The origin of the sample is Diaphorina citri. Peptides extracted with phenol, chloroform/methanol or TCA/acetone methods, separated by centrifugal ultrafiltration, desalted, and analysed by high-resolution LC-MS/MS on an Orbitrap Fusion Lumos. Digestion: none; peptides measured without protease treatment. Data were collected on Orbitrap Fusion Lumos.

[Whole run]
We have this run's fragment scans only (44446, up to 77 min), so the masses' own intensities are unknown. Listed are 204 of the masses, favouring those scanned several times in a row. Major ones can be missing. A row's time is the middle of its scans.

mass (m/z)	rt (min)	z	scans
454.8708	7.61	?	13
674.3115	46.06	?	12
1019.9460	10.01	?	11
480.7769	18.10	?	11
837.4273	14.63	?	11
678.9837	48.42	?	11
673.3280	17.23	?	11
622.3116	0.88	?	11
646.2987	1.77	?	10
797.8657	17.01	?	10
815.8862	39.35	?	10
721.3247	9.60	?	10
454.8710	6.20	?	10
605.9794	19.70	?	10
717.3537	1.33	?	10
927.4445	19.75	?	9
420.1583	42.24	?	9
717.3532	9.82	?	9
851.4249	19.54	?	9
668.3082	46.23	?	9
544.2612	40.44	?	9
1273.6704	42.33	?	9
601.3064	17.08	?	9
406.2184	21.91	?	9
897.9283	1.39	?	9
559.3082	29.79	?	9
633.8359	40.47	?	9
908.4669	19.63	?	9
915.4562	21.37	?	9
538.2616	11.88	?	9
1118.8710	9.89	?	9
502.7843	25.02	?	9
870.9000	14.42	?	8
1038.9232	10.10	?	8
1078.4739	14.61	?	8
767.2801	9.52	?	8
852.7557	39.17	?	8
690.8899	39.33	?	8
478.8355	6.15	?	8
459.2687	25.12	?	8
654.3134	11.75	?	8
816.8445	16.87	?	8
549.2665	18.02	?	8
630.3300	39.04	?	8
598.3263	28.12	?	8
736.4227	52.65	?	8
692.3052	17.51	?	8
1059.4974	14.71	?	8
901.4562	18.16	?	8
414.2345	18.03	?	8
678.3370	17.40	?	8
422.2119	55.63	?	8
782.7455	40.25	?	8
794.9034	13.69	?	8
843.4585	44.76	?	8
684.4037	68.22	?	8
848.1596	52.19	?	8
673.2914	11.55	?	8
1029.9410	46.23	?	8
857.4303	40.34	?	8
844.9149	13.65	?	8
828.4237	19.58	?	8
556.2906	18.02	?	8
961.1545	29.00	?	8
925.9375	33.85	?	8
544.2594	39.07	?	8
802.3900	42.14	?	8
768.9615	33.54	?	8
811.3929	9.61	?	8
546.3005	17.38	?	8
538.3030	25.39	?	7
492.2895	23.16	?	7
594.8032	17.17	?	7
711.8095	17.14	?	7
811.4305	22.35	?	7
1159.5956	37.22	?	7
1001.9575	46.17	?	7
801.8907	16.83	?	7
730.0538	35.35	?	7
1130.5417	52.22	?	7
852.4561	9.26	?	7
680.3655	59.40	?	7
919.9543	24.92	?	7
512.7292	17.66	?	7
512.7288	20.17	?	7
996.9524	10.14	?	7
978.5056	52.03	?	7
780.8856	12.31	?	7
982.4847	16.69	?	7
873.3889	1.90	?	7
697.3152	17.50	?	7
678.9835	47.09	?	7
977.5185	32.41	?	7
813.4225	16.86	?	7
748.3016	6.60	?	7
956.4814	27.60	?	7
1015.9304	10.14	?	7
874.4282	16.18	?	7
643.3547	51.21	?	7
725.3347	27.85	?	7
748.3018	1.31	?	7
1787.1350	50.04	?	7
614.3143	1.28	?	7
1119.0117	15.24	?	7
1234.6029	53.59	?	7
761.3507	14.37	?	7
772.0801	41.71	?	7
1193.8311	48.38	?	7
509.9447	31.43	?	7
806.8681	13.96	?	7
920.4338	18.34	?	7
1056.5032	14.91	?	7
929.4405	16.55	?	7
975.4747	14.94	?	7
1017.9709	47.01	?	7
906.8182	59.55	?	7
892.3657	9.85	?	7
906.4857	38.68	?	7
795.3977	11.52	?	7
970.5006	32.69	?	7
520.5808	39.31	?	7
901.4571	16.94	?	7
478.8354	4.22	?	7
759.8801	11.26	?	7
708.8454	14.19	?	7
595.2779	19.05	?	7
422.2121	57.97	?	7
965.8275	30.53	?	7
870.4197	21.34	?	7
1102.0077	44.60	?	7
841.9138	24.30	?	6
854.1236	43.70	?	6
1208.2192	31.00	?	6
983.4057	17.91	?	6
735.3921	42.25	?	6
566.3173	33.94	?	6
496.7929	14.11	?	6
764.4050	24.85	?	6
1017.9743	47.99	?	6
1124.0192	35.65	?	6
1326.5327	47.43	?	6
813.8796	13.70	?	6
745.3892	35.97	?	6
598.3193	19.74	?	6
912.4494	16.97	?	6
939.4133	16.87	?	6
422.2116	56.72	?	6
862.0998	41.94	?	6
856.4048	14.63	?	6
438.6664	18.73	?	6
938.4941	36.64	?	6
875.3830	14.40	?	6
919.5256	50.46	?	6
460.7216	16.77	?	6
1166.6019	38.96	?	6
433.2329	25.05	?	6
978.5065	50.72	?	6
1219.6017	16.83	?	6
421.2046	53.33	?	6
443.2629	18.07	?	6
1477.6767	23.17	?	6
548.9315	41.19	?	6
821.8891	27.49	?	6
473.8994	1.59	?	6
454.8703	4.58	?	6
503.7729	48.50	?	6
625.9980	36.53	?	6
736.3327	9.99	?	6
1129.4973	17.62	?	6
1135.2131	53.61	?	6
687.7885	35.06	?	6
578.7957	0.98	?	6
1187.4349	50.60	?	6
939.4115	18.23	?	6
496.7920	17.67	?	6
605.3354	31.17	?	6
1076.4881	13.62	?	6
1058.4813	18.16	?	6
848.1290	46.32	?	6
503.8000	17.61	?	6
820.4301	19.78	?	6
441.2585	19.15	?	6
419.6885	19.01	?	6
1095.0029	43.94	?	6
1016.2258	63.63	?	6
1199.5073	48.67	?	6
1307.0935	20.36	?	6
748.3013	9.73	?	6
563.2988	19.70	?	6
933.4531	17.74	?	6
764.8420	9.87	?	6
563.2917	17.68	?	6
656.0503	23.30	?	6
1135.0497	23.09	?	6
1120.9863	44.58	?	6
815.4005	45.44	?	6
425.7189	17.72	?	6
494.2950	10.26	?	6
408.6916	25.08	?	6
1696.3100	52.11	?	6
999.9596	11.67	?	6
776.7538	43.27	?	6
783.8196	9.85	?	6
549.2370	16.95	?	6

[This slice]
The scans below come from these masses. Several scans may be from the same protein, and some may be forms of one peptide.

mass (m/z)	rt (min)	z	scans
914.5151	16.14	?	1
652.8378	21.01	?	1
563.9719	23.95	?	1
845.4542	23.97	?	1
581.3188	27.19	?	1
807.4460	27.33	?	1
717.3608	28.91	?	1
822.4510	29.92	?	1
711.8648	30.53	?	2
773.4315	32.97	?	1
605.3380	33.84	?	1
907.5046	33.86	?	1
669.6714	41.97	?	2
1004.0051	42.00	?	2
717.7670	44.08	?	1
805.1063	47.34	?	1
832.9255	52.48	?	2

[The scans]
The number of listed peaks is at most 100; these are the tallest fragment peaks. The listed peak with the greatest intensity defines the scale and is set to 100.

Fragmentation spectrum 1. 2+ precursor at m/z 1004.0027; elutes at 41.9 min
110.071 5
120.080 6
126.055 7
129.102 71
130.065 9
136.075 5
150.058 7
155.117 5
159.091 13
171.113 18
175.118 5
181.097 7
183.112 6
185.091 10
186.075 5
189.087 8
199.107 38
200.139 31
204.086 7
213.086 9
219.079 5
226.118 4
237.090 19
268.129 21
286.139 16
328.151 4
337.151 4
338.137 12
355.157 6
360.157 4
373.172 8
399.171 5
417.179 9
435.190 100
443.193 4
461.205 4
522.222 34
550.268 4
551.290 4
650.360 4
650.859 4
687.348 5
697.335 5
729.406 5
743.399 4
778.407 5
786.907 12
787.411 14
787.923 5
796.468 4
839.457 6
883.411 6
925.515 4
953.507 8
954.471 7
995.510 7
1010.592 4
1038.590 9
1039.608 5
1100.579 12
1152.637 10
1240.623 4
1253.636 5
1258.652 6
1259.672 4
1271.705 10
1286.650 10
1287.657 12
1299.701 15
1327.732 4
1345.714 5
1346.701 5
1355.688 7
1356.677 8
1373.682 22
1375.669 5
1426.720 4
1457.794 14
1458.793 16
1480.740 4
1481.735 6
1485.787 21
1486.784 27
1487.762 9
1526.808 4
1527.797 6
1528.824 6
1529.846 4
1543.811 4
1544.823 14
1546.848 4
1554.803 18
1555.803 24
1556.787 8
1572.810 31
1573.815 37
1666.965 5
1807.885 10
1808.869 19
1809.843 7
Interpreted peaks:
120.08  immonium F
150.06  y1
159.09  immonium W
183.11  b2-NH3
200.14  b2
219.08  y2-H2O
237.09  y2
268.13  SPT-H2O internal
286.14  SPT internal
328.15  PTE internal
338.14  y3
373.17  SPTS internal
417.18  y4-H2O
435.19  y4
522.22  y5
650.36  b11^2
650.86  b11^2+i
743.40  b12^2
778.41  b13-NH3^2
786.91  b13^2
787.41  b13^2+i
796.47  b7
925.52  b8
1010.59  a9
1038.59  b9
1152.64  b10
1271.71  a11
1299.70  b11
1457.79  a12
1458.79  a12+i
1480.74  y12
1481.74  y12+i
1485.79  b12
1486.78  b12+i
1544.82  a13
1554.80  b13-H2O
1555.80  b13-NH3
1572.81  b13
1573.82  b13+i
1807.89  y15
Candidate: AKPTELREINFWSPTSM
Conf.: 98%
From: Uncharacterized protein LOC103506185 (LOC103506185, A0A3Q0ILN7)

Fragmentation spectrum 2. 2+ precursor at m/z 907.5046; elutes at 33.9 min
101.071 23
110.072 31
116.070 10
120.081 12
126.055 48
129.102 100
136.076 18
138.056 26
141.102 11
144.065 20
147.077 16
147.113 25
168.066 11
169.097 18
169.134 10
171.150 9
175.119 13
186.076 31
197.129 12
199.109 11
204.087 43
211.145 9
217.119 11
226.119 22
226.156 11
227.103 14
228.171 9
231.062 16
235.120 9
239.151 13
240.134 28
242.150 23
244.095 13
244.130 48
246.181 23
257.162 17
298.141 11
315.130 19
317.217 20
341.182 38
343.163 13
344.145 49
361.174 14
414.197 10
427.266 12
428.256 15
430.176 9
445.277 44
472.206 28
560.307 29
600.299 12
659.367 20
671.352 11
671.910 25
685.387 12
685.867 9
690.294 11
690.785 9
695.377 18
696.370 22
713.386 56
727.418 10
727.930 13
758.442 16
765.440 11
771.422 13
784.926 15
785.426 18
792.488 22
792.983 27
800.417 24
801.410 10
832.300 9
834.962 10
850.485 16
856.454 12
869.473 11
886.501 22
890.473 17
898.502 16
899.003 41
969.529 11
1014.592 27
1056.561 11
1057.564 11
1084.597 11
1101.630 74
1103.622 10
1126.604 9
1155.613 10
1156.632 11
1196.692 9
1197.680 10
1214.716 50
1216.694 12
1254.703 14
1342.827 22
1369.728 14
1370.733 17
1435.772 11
Interpreted peaks:
101.07  immonium Q
129.10  y1-H2O
147.11  y1
228.17  y2-H2O
231.06  b2
242.15  LQ internal
244.10  DQ internal
246.18  y2
257.16  QK internal
315.13  DQA internal
317.22  y3
343.16  VDQ internal
344.15  b3
414.20  VDQA internal
427.27  y4-H2O
428.26  y4-NH3
445.28  y4
472.21  b4
560.31  y5
600.30  b5
659.37  y6
671.91  y12^2
685.39  a6
695.38  b6-H2O
713.39  b6
727.42  y13-NH3^2
758.44  y7
784.93  b14^2
785.43  b14^2+i
792.49  y14^2
792.98  y14^2+i
800.42  b7
869.47  y8-NH3
886.50  y8
898.50  prec-H2O^2
899.00  prec-NH3^2
1014.59  y9
1056.56  b9
1057.56  b9+i
1084.60  y10-NH3
1101.63  y10
1196.69  y11-H2O
1197.68  y11-NH3
1214.72  y11
1254.70  b11
1342.83  y12
1369.73  b12
1370.73  b12+i
Candidate: DDLQKLSKQVVDQAVK
Conf.: 99%
From: Uncharacterized protein LOC108253232 (LOC108253232, A0A3Q0JB07)

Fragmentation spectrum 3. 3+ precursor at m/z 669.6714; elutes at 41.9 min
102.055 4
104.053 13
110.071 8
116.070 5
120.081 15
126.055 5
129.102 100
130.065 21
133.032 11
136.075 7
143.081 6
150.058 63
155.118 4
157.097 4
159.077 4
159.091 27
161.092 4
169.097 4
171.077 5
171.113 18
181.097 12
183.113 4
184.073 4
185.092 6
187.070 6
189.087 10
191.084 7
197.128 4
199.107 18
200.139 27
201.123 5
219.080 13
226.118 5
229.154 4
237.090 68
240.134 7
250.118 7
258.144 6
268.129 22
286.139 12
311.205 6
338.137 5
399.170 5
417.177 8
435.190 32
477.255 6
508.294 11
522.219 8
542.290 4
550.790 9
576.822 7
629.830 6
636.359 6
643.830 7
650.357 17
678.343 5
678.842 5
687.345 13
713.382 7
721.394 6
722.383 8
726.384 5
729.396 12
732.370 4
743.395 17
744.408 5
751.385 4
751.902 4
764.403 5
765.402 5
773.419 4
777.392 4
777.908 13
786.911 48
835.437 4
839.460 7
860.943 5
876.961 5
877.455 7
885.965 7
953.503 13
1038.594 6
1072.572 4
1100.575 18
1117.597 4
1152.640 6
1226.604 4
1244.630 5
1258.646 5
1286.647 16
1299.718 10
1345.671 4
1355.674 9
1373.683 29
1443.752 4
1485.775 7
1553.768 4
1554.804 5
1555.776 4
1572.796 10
Same neutral mass as scan 1, in a different charge state and at about the same time. Shared peaks include that scan's b12, b12^2, b13^2, y1, y2, y3, y4 and y5.
Interpreted peaks:
102.06  immonium E
104.05  immonium M
120.08  immonium F
150.06  y1
157.10  SP-CO internal
159.09  immonium W
161.09  TS-CO internal
171.08  TS-H2O internal
171.11  PT-CO internal
181.10  PT-H2O internal
183.11  b2-NH3
185.09  SP internal
189.09  TS internal
199.11  PT internal
200.14  b2
219.08  y2-H2O
237.09  y2
268.13  SPT-H2O internal
286.14  SPT internal
338.14  y3
417.18  y4-H2O
435.19  y4
522.22  y5
576.82  b10^2
650.36  b11^2
743.40  b12^2
777.91  b13-H2O^2
786.91  b13^2
835.44  b14^2
876.96  b15-H2O^2
877.46  b15-NH3^2
885.97  b15^2
1038.59  b9
1152.64  b10
1485.78  b12
1554.80  b13-H2O
1555.78  b13-NH3
Candidate: AKPTELREINFWSPTSM
Conf.: 99%
From: Uncharacterized protein LOC103506185 (LOC103506185, A0A3Q0ILN7)

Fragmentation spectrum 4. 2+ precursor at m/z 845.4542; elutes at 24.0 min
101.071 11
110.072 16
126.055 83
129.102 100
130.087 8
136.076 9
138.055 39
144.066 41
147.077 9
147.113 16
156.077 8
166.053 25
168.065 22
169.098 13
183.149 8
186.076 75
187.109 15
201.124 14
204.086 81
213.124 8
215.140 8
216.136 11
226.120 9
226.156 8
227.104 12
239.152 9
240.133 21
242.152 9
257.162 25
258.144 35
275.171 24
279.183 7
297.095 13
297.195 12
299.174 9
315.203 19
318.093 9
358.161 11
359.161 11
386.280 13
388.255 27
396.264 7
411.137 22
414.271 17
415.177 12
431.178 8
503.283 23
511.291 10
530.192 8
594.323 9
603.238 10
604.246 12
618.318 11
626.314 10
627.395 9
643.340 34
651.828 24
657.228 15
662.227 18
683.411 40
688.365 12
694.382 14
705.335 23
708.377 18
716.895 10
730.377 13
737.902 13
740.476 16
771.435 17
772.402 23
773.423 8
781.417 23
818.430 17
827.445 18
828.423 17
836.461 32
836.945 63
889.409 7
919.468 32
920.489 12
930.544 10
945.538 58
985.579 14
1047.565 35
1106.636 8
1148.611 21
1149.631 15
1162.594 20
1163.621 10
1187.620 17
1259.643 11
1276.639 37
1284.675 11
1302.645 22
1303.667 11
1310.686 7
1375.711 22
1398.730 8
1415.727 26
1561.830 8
Interpreted peaks:
101.07  immonium Q
129.10  y1-H2O
130.09  y1-NH3
147.11  y1
216.14  b2
257.16  y2-H2O
258.14  y2-NH3
275.17  y2
297.20  b3-H2O
315.20  b3
318.09  SDD internal
386.28  a4
388.26  y3
396.26  b4-H2O
414.27  b4
431.18  LSDD internal
503.28  y4
511.29  b5-NH3
594.32  b11^2
618.32  y5
626.31  b6-NH3
643.34  b6
651.83  b12^2
688.37  y12^2
705.34  y6
708.38  b13^2
737.90  y13^2
771.44  b7
772.40  b14^2
781.42  y14^2
818.43  y7
836.46  prec-H2O^2
836.95  prec-NH3^2
919.47  y8
985.58  b9
1047.57  y9
1162.59  y10
1187.62  b11
1276.64  y11
1302.65  b12
1375.71  y12
1398.73  b13-NH3
1415.73  b13
1561.83  y14
Candidate: KSVVNDKTLSDDLQK
Conf.: 99%
From: Uncharacterized protein LOC108253232 (LOC108253232, A0A3Q0JB07)

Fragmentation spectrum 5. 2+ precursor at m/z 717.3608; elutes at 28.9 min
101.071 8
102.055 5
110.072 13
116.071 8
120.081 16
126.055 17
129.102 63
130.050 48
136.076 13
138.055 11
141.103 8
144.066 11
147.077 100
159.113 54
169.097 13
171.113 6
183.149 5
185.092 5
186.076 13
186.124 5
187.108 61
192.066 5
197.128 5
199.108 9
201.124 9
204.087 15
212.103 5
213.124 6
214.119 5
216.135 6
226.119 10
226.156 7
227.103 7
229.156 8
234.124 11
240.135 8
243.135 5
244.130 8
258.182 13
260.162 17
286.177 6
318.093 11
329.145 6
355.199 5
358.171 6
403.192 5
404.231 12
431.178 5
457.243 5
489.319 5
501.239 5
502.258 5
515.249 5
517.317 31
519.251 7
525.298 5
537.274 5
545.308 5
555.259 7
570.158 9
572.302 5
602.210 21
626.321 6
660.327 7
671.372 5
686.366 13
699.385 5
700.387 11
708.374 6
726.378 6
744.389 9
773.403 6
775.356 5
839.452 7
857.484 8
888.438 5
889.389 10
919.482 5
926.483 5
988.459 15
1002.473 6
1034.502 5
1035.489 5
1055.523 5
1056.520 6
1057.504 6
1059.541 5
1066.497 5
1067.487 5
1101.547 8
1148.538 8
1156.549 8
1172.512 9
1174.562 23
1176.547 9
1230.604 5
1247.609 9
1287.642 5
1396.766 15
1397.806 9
Interpreted peaks:
101.07  immonium Q
130.05  y1-NH3
147.08  y1
159.11  a2
169.10  b2-H2O
187.11  b2
243.14  y2-NH3
258.18  a3
260.16  y2
286.18  b3
318.09  SDD internal
329.15  VND internal
358.17  NDK internal
431.18  LSDD internal
457.24  VNDK internal
515.25  b5
626.32  b6-NH3
726.38  b7-H2O
744.39  b7
839.45  b8-H2O
857.48  b8
919.48  y8
926.48  b9-H2O
1034.50  y9
1059.54  b10
1148.54  y10
1156.55  b11-H2O
1174.56  b11
1230.60  y11-NH3
1247.61  y11
1287.64  b12
Candidate: SVVNDKTLSDDLQ
Conf.: 99%
From: Uncharacterized protein LOC108253232 (LOC108253232, A0A3Q0JB07)

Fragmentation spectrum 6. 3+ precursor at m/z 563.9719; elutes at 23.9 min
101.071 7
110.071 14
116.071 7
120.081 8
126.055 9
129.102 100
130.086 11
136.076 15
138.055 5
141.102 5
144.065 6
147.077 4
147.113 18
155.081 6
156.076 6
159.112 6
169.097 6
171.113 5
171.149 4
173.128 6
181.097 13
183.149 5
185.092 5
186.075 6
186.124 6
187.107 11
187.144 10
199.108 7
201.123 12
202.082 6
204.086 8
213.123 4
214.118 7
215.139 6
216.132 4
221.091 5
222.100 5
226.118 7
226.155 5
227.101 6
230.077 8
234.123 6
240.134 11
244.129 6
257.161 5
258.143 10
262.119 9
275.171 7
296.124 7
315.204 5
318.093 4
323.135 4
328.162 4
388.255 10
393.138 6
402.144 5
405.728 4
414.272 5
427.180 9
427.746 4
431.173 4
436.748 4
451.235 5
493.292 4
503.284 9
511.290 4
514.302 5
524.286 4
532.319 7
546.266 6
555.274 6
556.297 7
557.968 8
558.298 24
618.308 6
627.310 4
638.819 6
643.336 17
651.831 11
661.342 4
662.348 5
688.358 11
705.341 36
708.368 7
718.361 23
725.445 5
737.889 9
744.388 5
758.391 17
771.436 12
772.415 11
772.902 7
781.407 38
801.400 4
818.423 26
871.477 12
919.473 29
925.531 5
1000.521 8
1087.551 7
The same neutral mass as scan 4, at another charge and at about the same time. Shared peaks include scan 4's y4, y5, y6, y7, y8, y12^2, y13^2 and y14^2.
Interpreted peaks:
101.07  immonium Q
129.10  y1-H2O
130.09  y1-NH3
147.11  y1
199.11  b2-NH3
216.13  b2
257.16  y2-H2O
258.14  y2-NH3
275.17  y2
315.20  b3
318.09  SDD internal
388.26  y3
414.27  b4
427.75  b8-H2O^2
431.17  LSDD internal
436.75  b8^2
451.24  y8-H2O^2
493.29  b9^2
503.28  y4
511.29  b5-NH3
524.29  y9^2
557.97  prec-H2O^3
558.30  prec-NH3^3
618.31  y5
638.82  y11^2
643.34  b6
651.83  b12^2
688.36  y12^2
705.34  y6
708.37  b13^2
737.89  y13^2
771.44  b7
772.90  y14-NH3^2
781.41  y14^2
801.40  y7-NH3
818.42  y7
919.47  y8
Candidate: KSVVNDKTLSDDLQK
Conf.: 99%
From: Uncharacterized protein LOC108253232 (LOC108253232, A0A3Q0JB07)

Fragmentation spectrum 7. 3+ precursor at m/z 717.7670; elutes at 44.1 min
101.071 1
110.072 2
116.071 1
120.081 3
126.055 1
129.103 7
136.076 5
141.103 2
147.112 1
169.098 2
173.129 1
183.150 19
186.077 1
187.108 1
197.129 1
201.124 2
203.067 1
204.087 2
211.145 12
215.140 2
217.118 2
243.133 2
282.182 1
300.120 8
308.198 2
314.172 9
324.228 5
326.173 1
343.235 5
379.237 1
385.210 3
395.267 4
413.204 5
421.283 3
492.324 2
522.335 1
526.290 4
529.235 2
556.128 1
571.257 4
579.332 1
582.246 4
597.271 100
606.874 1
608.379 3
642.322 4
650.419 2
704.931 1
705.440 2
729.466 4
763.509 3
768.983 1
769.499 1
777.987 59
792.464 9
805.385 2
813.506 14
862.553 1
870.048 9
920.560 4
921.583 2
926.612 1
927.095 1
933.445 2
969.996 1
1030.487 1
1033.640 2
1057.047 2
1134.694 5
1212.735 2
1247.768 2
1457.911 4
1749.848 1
Interpreted peaks:
129.10  y1-H2O
147.11  y1
203.07  b2
282.18  LAP internal
300.12  b3
308.20  PPL internal
324.23  PIL internal
326.17  DPI internal
343.24  y3
379.24  LAPP internal
385.21  a4
395.27  PILA internal
413.20  b4
421.28  PPLI internal
526.29  b5
608.38  y6
729.47  y14^2
768.98  y15-H2O^2
777.99  y15^2
792.46  y8
813.51  y16^2
870.05  y17^2
920.56  y9
1033.64  y10
1134.69  y11
1247.77  y12
1457.91  y14
Candidate: SDPILAPPLITIKPSPPAPVK
Conf.: 99%
From: Eukaryotic translation initiation factor 4 gamma 2 (LOC103515146, A0A3Q0J5N4)

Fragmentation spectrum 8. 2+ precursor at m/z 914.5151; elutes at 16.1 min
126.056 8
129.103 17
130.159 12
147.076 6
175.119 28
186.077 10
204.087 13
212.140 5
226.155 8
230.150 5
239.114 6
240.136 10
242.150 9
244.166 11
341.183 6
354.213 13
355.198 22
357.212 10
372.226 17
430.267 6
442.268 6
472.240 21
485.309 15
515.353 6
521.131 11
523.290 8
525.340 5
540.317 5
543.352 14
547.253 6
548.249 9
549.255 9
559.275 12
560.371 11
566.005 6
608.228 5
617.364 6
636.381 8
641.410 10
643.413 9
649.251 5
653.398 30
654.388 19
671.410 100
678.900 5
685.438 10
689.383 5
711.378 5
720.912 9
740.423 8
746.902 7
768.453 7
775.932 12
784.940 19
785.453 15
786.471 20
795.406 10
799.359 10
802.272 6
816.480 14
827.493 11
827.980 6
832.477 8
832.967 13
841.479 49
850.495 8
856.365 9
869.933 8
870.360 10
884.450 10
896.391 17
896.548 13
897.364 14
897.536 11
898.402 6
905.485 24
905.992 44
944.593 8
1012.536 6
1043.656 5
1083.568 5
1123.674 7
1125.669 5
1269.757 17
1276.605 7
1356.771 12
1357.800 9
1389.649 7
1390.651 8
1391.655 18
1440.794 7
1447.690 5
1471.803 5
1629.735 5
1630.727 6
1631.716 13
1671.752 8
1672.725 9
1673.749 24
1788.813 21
Interpreted peaks:
147.08  y1
230.15  a2
240.14  b2-H2O
242.15  y2-H2O
357.21  b3
472.24  b4
559.28  b5
617.36  y5
653.40  PEVKAK internal
678.90  y12^2
720.91  b13^2
775.93  b14-H2O^2
784.94  b14^2
816.48  y7
832.48  b15-H2O^2
832.97  b15-NH3^2
841.48  b15^2
884.45  b8
905.99  prec-NH3^2
944.59  y8
1012.54  b9
1043.66  y9
1083.57  b10
1269.76  y11
1356.77  y12
1440.79  b13
1471.80  y13
Candidate: KEVDSPEVKAKTKQIQ
Conf.: 99%
From: Uncharacterized protein LOC108253232 (LOC108253232, A0A3Q0JB07)

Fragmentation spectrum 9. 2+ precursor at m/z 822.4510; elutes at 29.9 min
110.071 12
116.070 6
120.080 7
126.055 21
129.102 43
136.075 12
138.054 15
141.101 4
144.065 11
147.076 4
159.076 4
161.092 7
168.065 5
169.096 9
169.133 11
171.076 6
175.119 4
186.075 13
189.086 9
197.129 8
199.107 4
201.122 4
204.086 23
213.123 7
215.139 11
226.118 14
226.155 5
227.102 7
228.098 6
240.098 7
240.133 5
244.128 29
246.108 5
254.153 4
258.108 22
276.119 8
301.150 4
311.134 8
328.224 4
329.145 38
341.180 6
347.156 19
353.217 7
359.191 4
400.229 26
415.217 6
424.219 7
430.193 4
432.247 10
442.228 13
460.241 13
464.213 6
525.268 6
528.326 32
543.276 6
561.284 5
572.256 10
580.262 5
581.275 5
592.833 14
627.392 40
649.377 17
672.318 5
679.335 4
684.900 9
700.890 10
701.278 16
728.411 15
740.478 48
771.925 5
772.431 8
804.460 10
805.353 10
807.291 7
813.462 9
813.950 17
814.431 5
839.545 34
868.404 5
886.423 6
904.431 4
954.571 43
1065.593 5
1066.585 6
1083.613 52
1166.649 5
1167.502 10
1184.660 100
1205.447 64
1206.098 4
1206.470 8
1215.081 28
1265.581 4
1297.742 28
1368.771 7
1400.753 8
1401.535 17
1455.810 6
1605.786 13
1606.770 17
Interpreted peaks:
147.08  y1
159.08  SA internal
161.09  a2
171.08  b2-H2O
189.09  b2
197.13  LT-H2O internal
215.14  LT internal
226.12  y2-H2O
227.10  y2-NH3
228.10  SSA-H2O internal
244.13  y2
246.11  SSA internal
258.11  b3-H2O
276.12  b3
329.15  b4-H2O
347.16  b4
359.19  SSAL internal
400.23  y3
415.22  ALTE internal
432.25  a5
442.23  b5-H2O
460.24  b5
528.33  y4
543.28  b6-H2O
561.28  b6
592.83  y10^2
627.39  y5
649.38  y11^2
672.32  b7-H2O
684.90  y12^2
700.89  b13^2
728.41  y13^2
740.48  y6
771.93  y14^2
772.43  y14^2+i
805.35  b8
839.55  y7
886.42  b9-H2O
904.43  b9
954.57  y8
1065.59  y9-H2O
1066.59  y9-NH3
1083.61  y9
1166.65  y10-H2O
1184.66  y10
1297.74  y11
1368.77  y12
1455.81  y13
Candidate: TSSALTEDVLVKRPQ
Conf.: 99%
From: SAP domain-containing ribonucleoprotein isoform X1 (LOC103512243, A0A1S3D643)

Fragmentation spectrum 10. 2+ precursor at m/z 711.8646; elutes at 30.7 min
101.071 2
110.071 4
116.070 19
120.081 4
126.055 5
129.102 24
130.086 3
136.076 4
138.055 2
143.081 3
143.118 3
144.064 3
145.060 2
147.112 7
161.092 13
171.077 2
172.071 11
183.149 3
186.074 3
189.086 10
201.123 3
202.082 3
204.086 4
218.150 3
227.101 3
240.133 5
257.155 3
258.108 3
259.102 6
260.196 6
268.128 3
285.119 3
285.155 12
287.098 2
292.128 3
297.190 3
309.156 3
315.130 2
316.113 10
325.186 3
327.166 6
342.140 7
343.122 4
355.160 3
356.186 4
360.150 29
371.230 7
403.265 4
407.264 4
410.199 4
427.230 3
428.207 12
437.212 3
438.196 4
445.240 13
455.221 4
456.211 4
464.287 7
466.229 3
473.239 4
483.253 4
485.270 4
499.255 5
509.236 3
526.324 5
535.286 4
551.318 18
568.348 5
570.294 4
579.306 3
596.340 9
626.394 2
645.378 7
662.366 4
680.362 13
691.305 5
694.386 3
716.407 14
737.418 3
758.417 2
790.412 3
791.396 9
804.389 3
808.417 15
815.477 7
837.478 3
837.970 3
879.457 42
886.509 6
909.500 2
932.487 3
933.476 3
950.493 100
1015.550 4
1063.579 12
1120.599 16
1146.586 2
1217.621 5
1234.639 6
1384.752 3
Interpreted peaks:
101.07  immonium Q
120.08  immonium F
129.10  y1-H2O
130.09  y1-NH3
143.08  AA internal
145.06  SG internal
147.11  y1
161.09  a2
171.08  b2-H2O
172.07  NG internal
189.09  b2
202.08  SN internal
258.11  QE internal
259.10  SNG internal
260.20  y2
285.12  b3-H2O
285.16  NGI internal
292.13  SGF internal
342.14  b4-H2O
343.12  b4-NH3
360.15  b4
407.26  y3
445.24  a5
455.22  b5-H2O
456.21  b5-NH3
464.29  y4
473.24  b5
551.32  y5
680.36  y6
790.41  y7-H2O
791.40  y7-NH3
808.42  y7
879.46  y8
932.49  y9-H2O
933.48  y9-NH3
950.49  y9
1063.58  y10
1120.60  y11
1217.62  y12-NH3
1234.64  y12
Candidate: TSNGIAAQESGFLK
Conf.: 99%
From: Endocuticle structural glycoprotein SgAbd-2-like (LOC103514153, A0A1S3DGD9)

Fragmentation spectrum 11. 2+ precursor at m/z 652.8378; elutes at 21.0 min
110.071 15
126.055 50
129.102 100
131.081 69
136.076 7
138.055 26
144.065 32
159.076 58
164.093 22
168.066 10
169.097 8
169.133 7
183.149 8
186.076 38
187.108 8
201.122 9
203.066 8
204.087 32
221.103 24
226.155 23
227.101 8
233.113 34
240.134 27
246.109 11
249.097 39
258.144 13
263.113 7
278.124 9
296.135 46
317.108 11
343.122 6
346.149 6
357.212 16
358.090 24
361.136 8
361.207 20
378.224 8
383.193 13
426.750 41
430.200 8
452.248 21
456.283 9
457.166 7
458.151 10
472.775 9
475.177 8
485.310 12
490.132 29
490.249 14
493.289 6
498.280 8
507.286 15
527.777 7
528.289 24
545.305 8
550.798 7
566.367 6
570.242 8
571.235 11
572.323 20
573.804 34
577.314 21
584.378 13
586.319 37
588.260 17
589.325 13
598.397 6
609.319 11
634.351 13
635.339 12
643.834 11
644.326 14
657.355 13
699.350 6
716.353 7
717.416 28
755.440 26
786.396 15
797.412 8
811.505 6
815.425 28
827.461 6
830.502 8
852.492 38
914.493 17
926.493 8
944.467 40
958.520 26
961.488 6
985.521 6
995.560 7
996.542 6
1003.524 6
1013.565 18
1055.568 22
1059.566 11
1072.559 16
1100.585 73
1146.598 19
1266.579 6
Interpreted peaks:
131.08  a2
159.08  b2
233.11  y2
246.11  b3
317.11  SDN internal
343.12  b4-H2O
357.21  KVE internal
361.14  b4
361.21  y3
456.28  VEKV internal
457.17  b5-H2O
458.15  b5-NH3
472.78  y8^2
475.18  b5
485.31  KVEK internal
490.25  y4
527.78  b10-H2O^2
571.24  b6-NH3
573.80  y10^2
577.31  b11-H2O^2
586.32  b11^2
588.26  b6
609.32  y11^2
643.83  prec-H2O^2
644.33  prec-NH3^2
716.35  b7
717.42  y6
797.41  b8-H2O
815.43  b8
830.50  y7
944.47  b9
1059.57  y9
1072.56  b10
1146.60  y10
Candidate: SASDNLKVEKVD
Conf.: 99%
From: UPF0729 protein AAEL015238 (LOC103519775, A0A1S3DKV4)

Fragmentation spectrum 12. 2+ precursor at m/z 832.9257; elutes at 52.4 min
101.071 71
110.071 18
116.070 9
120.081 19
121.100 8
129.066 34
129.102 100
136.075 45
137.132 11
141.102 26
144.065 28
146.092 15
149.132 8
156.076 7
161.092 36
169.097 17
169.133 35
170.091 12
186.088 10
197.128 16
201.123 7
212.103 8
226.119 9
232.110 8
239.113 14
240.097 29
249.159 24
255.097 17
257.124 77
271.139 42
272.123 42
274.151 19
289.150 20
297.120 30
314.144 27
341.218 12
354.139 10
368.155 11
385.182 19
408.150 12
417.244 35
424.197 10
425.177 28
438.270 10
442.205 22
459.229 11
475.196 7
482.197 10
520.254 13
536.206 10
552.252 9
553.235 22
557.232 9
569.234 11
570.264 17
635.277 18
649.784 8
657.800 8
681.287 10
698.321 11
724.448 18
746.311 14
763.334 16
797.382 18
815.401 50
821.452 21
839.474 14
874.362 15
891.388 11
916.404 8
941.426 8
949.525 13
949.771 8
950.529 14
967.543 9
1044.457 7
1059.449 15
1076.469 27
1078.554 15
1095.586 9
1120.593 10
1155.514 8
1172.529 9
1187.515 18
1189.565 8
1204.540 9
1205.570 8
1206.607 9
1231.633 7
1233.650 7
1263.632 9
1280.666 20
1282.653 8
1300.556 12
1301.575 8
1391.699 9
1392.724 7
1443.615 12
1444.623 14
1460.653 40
Interpreted peaks:
101.07  a1
212.10  GPG internal
239.11  b2-H2O
240.10  b2-NH3
257.12  b2
314.14  QQG internal
368.16  b3-NH3
385.18  b3
424.20  b4-H2O
425.18  b4-NH3
442.21  b4
552.25  b5-H2O
553.24  b5-NH3
570.26  b5
681.29  b6-NH3
698.32  b6
839.47  y8
967.54  y9
1078.55  y10-NH3
1095.59  y10
1206.61  y11-NH3
1263.63  y12-NH3
1280.67  y12
1391.70  y13-NH3
Candidate: QQQGQQQLGPGQQQL-[Amidated]
Conf.: 90%
From: Mediator of RNA polymerase II transcription subunit 26 (LOC103521000, A0A1S3DLJ8)

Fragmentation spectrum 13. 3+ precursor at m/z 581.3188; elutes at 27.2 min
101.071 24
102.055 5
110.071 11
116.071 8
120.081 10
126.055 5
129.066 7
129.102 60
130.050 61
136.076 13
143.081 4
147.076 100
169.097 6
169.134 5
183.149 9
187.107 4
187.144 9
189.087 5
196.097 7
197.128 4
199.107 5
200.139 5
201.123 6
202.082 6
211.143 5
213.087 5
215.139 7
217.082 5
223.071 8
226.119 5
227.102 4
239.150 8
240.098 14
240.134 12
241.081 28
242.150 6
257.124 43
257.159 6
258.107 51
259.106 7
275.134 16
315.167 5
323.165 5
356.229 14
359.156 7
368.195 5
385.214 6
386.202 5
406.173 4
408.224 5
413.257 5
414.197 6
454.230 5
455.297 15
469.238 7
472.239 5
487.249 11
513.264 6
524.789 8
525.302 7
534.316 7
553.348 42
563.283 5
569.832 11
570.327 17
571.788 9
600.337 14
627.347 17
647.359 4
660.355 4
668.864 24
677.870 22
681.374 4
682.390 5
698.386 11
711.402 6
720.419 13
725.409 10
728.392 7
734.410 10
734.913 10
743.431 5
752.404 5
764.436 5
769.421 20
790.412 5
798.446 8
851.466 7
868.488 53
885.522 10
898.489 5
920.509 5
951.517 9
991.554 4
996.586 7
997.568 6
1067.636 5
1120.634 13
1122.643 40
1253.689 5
Interpreted peaks:
101.07  immonium Q
120.08  b2-H2O^2
129.07  y1-H2O
130.05  y1-NH3
143.08  AA internal
147.08  y1
187.14  TL-CO internal
189.09  DT-CO internal
197.13  TL-H2O internal
200.14  KA internal
215.14  TL internal
217.08  DT internal
239.15  b2-H2O
240.13  b2-NH3
242.15  LQ internal
257.12  y2-H2O
257.16  b2
258.11  y2-NH3
275.13  y2
356.23  b3
359.16  AADT internal
385.21  b7^2
386.20  KAAD internal
414.20  VDQA internal
455.30  b4
472.24  y4-NH3
525.30  b10-H2O^2
534.32  b10^2
569.83  b11^2
570.33  b5
627.35  b12^2
668.86  b13-H2O^2
677.87  b13^2
698.39  b6
725.41  b14-H2O^2
734.41  b14^2
734.91  b14^2+i
752.40  b7-NH3
769.42  b7
798.45  b15^2
851.47  b8-NH3
868.49  b8
996.59  b9
1067.64  b10
1120.63  b11-H2O
1253.69  b12
Candidate: KQVVDQAVKAADTLQQ
Conf.: 99%
From: Uncharacterized protein LOC108253232 (LOC108253232, A0A3Q0JB07)

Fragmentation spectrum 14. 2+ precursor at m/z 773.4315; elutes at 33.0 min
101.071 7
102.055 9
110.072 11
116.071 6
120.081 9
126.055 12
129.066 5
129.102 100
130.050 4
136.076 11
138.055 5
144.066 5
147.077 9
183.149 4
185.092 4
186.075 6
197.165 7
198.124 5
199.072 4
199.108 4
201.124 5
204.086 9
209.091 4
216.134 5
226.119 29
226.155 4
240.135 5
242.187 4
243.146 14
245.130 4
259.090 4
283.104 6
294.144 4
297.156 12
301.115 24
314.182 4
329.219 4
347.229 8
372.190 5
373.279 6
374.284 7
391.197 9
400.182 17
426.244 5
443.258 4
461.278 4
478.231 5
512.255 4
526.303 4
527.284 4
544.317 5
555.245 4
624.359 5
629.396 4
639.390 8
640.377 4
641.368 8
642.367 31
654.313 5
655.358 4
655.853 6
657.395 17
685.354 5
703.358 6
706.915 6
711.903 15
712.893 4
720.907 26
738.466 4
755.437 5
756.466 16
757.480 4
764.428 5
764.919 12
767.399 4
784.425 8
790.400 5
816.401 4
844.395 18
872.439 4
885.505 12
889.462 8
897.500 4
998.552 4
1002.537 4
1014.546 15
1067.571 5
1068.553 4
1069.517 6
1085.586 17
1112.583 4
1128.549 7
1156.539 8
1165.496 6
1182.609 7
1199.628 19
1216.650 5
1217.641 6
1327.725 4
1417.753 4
Interpreted peaks:
102.06  immonium E
198.12  b2-H2O
199.11  b2-NH3
201.12  y2-H2O
216.13  b2
314.18  ANK internal
329.22  b3
347.23  y3
443.26  b4
461.28  y4
526.30  b5-H2O
527.28  b5-NH3
629.40  a6
639.39  b6-H2O
655.36  b12-H2O^2
655.85  b12-NH3^2
657.40  b6
711.90  b13-H2O^2
720.91  b13^2
756.47  b7
764.43  prec-H2O^2
764.92  prec-NH3^2
790.40  y7
872.44  y8-NH3
885.51  b8
889.46  y8
1002.54  y9
1014.55  b9
1067.57  b10-H2O
1068.55  b10-NH3
1085.59  b10
1182.61  b11-NH3
1199.63  b11
1217.64  y11
1327.73  b12
1417.75  y13
Candidate: KSLNTIVEEANKLS
Conf.: 99%
From: Uncharacterized protein LOC108253232 (LOC108253232, A0A3Q0JB07)

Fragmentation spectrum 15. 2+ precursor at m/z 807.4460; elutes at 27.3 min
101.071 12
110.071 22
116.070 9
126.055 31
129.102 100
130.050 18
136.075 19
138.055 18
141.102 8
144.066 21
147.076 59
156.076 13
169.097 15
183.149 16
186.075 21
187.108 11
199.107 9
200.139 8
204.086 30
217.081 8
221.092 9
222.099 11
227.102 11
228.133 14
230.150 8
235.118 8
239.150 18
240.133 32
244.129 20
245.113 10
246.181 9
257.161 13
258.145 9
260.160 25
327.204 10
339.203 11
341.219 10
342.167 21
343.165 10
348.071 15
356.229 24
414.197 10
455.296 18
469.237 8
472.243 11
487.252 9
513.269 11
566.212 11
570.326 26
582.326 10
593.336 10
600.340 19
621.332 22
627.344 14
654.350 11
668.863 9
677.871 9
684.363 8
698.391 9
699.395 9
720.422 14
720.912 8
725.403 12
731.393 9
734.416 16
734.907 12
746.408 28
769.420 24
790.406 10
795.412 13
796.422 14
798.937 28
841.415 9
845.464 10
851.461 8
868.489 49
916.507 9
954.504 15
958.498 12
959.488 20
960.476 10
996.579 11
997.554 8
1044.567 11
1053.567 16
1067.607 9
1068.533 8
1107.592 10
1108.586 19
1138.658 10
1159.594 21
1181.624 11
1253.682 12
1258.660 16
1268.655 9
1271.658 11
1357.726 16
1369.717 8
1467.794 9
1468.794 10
Relative to scan 13, the neutral mass is about 128.06 Da lighter. Recurring here: scan 13's b7, b8, b9, b12, b12^2, b13^2, b14^2 and y1.
Interpreted peaks:
101.07  immonium Q
130.05  y1-NH3
147.08  y1
239.15  b2-H2O
240.13  b2-NH3
257.16  b2
260.16  y2
327.20  QVV internal
339.20  b3-NH3
356.23  b3
414.20  VDQA internal
455.30  b4
570.33  b5
627.34  b12^2
668.86  b13-H2O^2
677.87  b13^2
698.39  b6
725.40  b14-H2O^2
734.42  b14^2
746.41  y7
769.42  b7
798.94  prec-NH3^2
845.46  y8
851.46  b8-NH3
868.49  b8
916.51  y9
996.58  b9
1044.57  y10
1067.61  b10
1138.66  b11
1159.59  y11
1253.68  b12
1258.66  y12
1357.73  y13
1467.79  b14
1468.79  b14+i
Candidate: KQVVDQAVKAADTLQ
Conf.: 99%
From: Uncharacterized protein LOC108253232 (LOC108253232, A0A3Q0JB07)

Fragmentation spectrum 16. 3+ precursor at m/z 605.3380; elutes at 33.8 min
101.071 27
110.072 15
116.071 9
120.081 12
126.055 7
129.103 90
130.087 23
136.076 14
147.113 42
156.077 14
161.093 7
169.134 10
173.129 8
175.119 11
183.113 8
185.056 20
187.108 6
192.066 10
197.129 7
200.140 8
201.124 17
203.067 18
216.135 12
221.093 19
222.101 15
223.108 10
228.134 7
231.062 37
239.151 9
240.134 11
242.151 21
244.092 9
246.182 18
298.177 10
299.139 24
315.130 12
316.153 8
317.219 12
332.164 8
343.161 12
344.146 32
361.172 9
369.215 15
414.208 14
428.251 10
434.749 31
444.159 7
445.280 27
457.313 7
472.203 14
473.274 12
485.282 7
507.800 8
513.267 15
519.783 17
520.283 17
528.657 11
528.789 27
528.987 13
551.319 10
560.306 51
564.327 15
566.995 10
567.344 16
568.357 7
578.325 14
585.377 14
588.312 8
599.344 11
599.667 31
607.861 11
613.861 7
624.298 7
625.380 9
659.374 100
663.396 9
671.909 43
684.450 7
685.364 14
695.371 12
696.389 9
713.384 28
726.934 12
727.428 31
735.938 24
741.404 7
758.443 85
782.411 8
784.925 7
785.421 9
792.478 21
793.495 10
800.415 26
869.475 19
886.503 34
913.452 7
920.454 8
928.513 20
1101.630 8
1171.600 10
Same neutral mass as scan 2, in a different charge state and at about the same time. The peaks in common include that scan's y4, y5, y6, y7, y8, y10, y12^2 and y14^2.
Interpreted peaks:
101.07  immonium Q
129.10  y1-H2O
130.09  y1-NH3
147.11  y1
173.13  LS-CO internal
183.11  LS-H2O internal
200.14  QV-CO internal
201.12  LS internal
203.07  a2
216.14  SK internal
228.13  QV internal
231.06  b2
242.15  LQ internal
244.09  DQ internal
246.18  y2
315.13  DQA internal
316.15  a3
317.22  y3
343.16  VDQ internal
344.15  b3
428.25  y4-NH3
434.75  y8-H2O^2
445.28  y4
457.31  KLSK internal
472.20  b4
507.80  y9^2
519.78  b9-H2O^2
520.28  b9-H2O^2+i
528.66  y14^3
528.79  b9^2
528.99  y14^3+i
551.32  y10^2
560.31  y5
567.00  y15^3
578.33  b10^2
599.67  prec-NH3^3
607.86  y11^2
659.37  y6
663.40  y12-NH3^2
671.91  y12^2
695.37  b6-H2O
713.38  b6
726.93  y13-H2O^2
727.43  y13-NH3^2
735.94  y13^2
758.44  y7
782.41  b7-H2O
784.93  b14^2
785.42  b14^2+i
792.48  y14^2
800.42  b7
869.48  y8-NH3
886.50  y8
928.51  b8
1101.63  y10
Candidate: DDLQKLSKQVVDQAVK
Conf.: 99%
From: Uncharacterized protein LOC108253232 (LOC108253232, A0A3Q0JB07)

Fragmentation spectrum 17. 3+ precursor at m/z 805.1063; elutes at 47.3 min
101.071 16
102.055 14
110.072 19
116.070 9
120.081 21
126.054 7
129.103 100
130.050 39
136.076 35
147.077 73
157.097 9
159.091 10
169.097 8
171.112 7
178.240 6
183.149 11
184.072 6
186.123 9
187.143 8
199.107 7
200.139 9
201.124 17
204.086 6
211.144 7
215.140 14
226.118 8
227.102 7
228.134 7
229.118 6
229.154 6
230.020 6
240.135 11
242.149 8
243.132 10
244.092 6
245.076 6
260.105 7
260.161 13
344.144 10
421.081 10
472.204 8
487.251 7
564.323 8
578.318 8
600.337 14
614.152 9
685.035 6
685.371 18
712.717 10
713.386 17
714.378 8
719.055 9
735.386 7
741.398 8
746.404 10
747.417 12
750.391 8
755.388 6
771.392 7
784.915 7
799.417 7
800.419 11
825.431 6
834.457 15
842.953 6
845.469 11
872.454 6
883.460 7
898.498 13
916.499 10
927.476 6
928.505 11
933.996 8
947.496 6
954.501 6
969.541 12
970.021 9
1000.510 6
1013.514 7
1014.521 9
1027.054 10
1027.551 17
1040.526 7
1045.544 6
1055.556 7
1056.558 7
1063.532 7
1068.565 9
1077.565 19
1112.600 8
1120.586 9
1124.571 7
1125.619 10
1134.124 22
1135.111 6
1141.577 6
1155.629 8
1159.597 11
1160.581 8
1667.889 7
Against scan 2, this peptide measures about 599.30 Da heavier. Recurring here: that scan's b3, b4, b6, b7, b9 and b14^2. Shifted by that mass: that scan's y1 to 746.40 (y7 here), y2 to 845.47 (y8 here), y3 to 916.50 (y9 here), y5 to 1159.60 (y11 here).
Interpreted peaks:
101.07  immonium Q
130.05  y1-NH3
147.08  y1
242.15  y2-H2O
243.13  y2-NH3
260.16  y2
344.14  b3
472.20  b4
578.32  b10^2
685.37  b12^2
713.39  b6
746.40  y7
784.92  b14^2
799.42  prec-NH3^3
800.42  b7
825.43  b15-H2O^2
834.46  b15^2
845.47  y8
898.50  b16^2
916.50  y9
928.51  b8
969.54  b18^2
1027.05  b19^2
1027.55  y10-NH3
1056.56  b9
1068.57  b20-H2O^2
1077.57  b20^2
1125.62  b21-NH3^2
1134.12  b21^2
1141.58  y11-H2O
1155.63  b10
1159.60  y11
1667.89  b15
Candidate: DDLQKLSKQVVDQAVKAADTLQ
Conf.: 99%
From: Uncharacterized protein LOC108253232 (LOC108253232, A0A3Q0JB07)

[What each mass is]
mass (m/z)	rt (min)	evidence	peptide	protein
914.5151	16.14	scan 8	KEVDSPEVKAKTKQIQ	Uncharacterized protein LOC108253232 (A0A3Q0JB07)
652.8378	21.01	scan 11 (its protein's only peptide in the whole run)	SASDNLKVEKVD	UPF0729 protein AAEL015238 (A0A1S3DKV4) (rests on one peptide)
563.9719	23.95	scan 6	KSVVNDKTLSDDLQK	Uncharacterized protein LOC108253232 (A0A3Q0JB07)
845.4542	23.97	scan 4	KSVVNDKTLSDDLQK	Uncharacterized protein LOC108253232 (A0A3Q0JB07)
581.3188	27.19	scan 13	KQVVDQAVKAADTLQQ	Uncharacterized protein LOC108253232 (A0A3Q0JB07)
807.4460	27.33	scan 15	KQVVDQAVKAADTLQ	Uncharacterized protein LOC108253232 (A0A3Q0JB07)
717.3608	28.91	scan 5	SVVNDKTLSDDLQ	Uncharacterized protein LOC108253232 (A0A3Q0JB07)
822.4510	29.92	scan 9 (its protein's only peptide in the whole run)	TSSALTEDVLVKRPQ	SAP domain-containing ribonucleoprotein isoform X1 (A0A1S3D643) (rests on one peptide)
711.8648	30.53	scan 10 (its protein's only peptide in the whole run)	TSNGIAAQESGFLK	Endocuticle structural glycoprotein SgAbd-2-like (A0A1S3DGD9) (rests on one peptide)
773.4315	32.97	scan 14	KSLNTIVEEANKLS	Uncharacterized protein LOC108253232 (A0A3Q0JB07)
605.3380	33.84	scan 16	DDLQKLSKQVVDQAVK	Uncharacterized protein LOC108253232 (A0A3Q0JB07)
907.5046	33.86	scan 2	DDLQKLSKQVVDQAVK	Uncharacterized protein LOC108253232 (A0A3Q0JB07)
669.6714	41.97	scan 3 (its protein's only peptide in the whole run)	AKPTELREINFWSPTSM	Uncharacterized protein LOC103506185 (A0A3Q0ILN7) (rests on one peptide)
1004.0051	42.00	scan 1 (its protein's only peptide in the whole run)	AKPTELREINFWSPTSM	Uncharacterized protein LOC103506185 (A0A3Q0ILN7) (rests on one peptide)
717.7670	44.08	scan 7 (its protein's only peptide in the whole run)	SDPILAPPLITIKPSPPAPVK	Eukaryotic translation initiation factor 4 gamma 2 (A0A3Q0J5N4) (rests on one peptide)
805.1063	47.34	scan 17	DDLQKLSKQVVDQAVKAADTLQ	Uncharacterized protein LOC108253232 (A0A3Q0JB07)
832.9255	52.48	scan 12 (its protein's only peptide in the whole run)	QQQGQQQLGPGQQQL-[Amidated]	Mediator of RNA polymerase II transcription subunit 26 (A0A1S3DLJ8) (rests on one peptide)

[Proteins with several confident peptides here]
- Scans 2, 4, 5, 6, 8, 13, 14, 15, 16 and 17: 8 peptides of Uncharacterized protein LOC108253232 (LOC108253232, A0A3Q0JB07). These scans cover residues 121-136 and 141-187 of its 205 residues.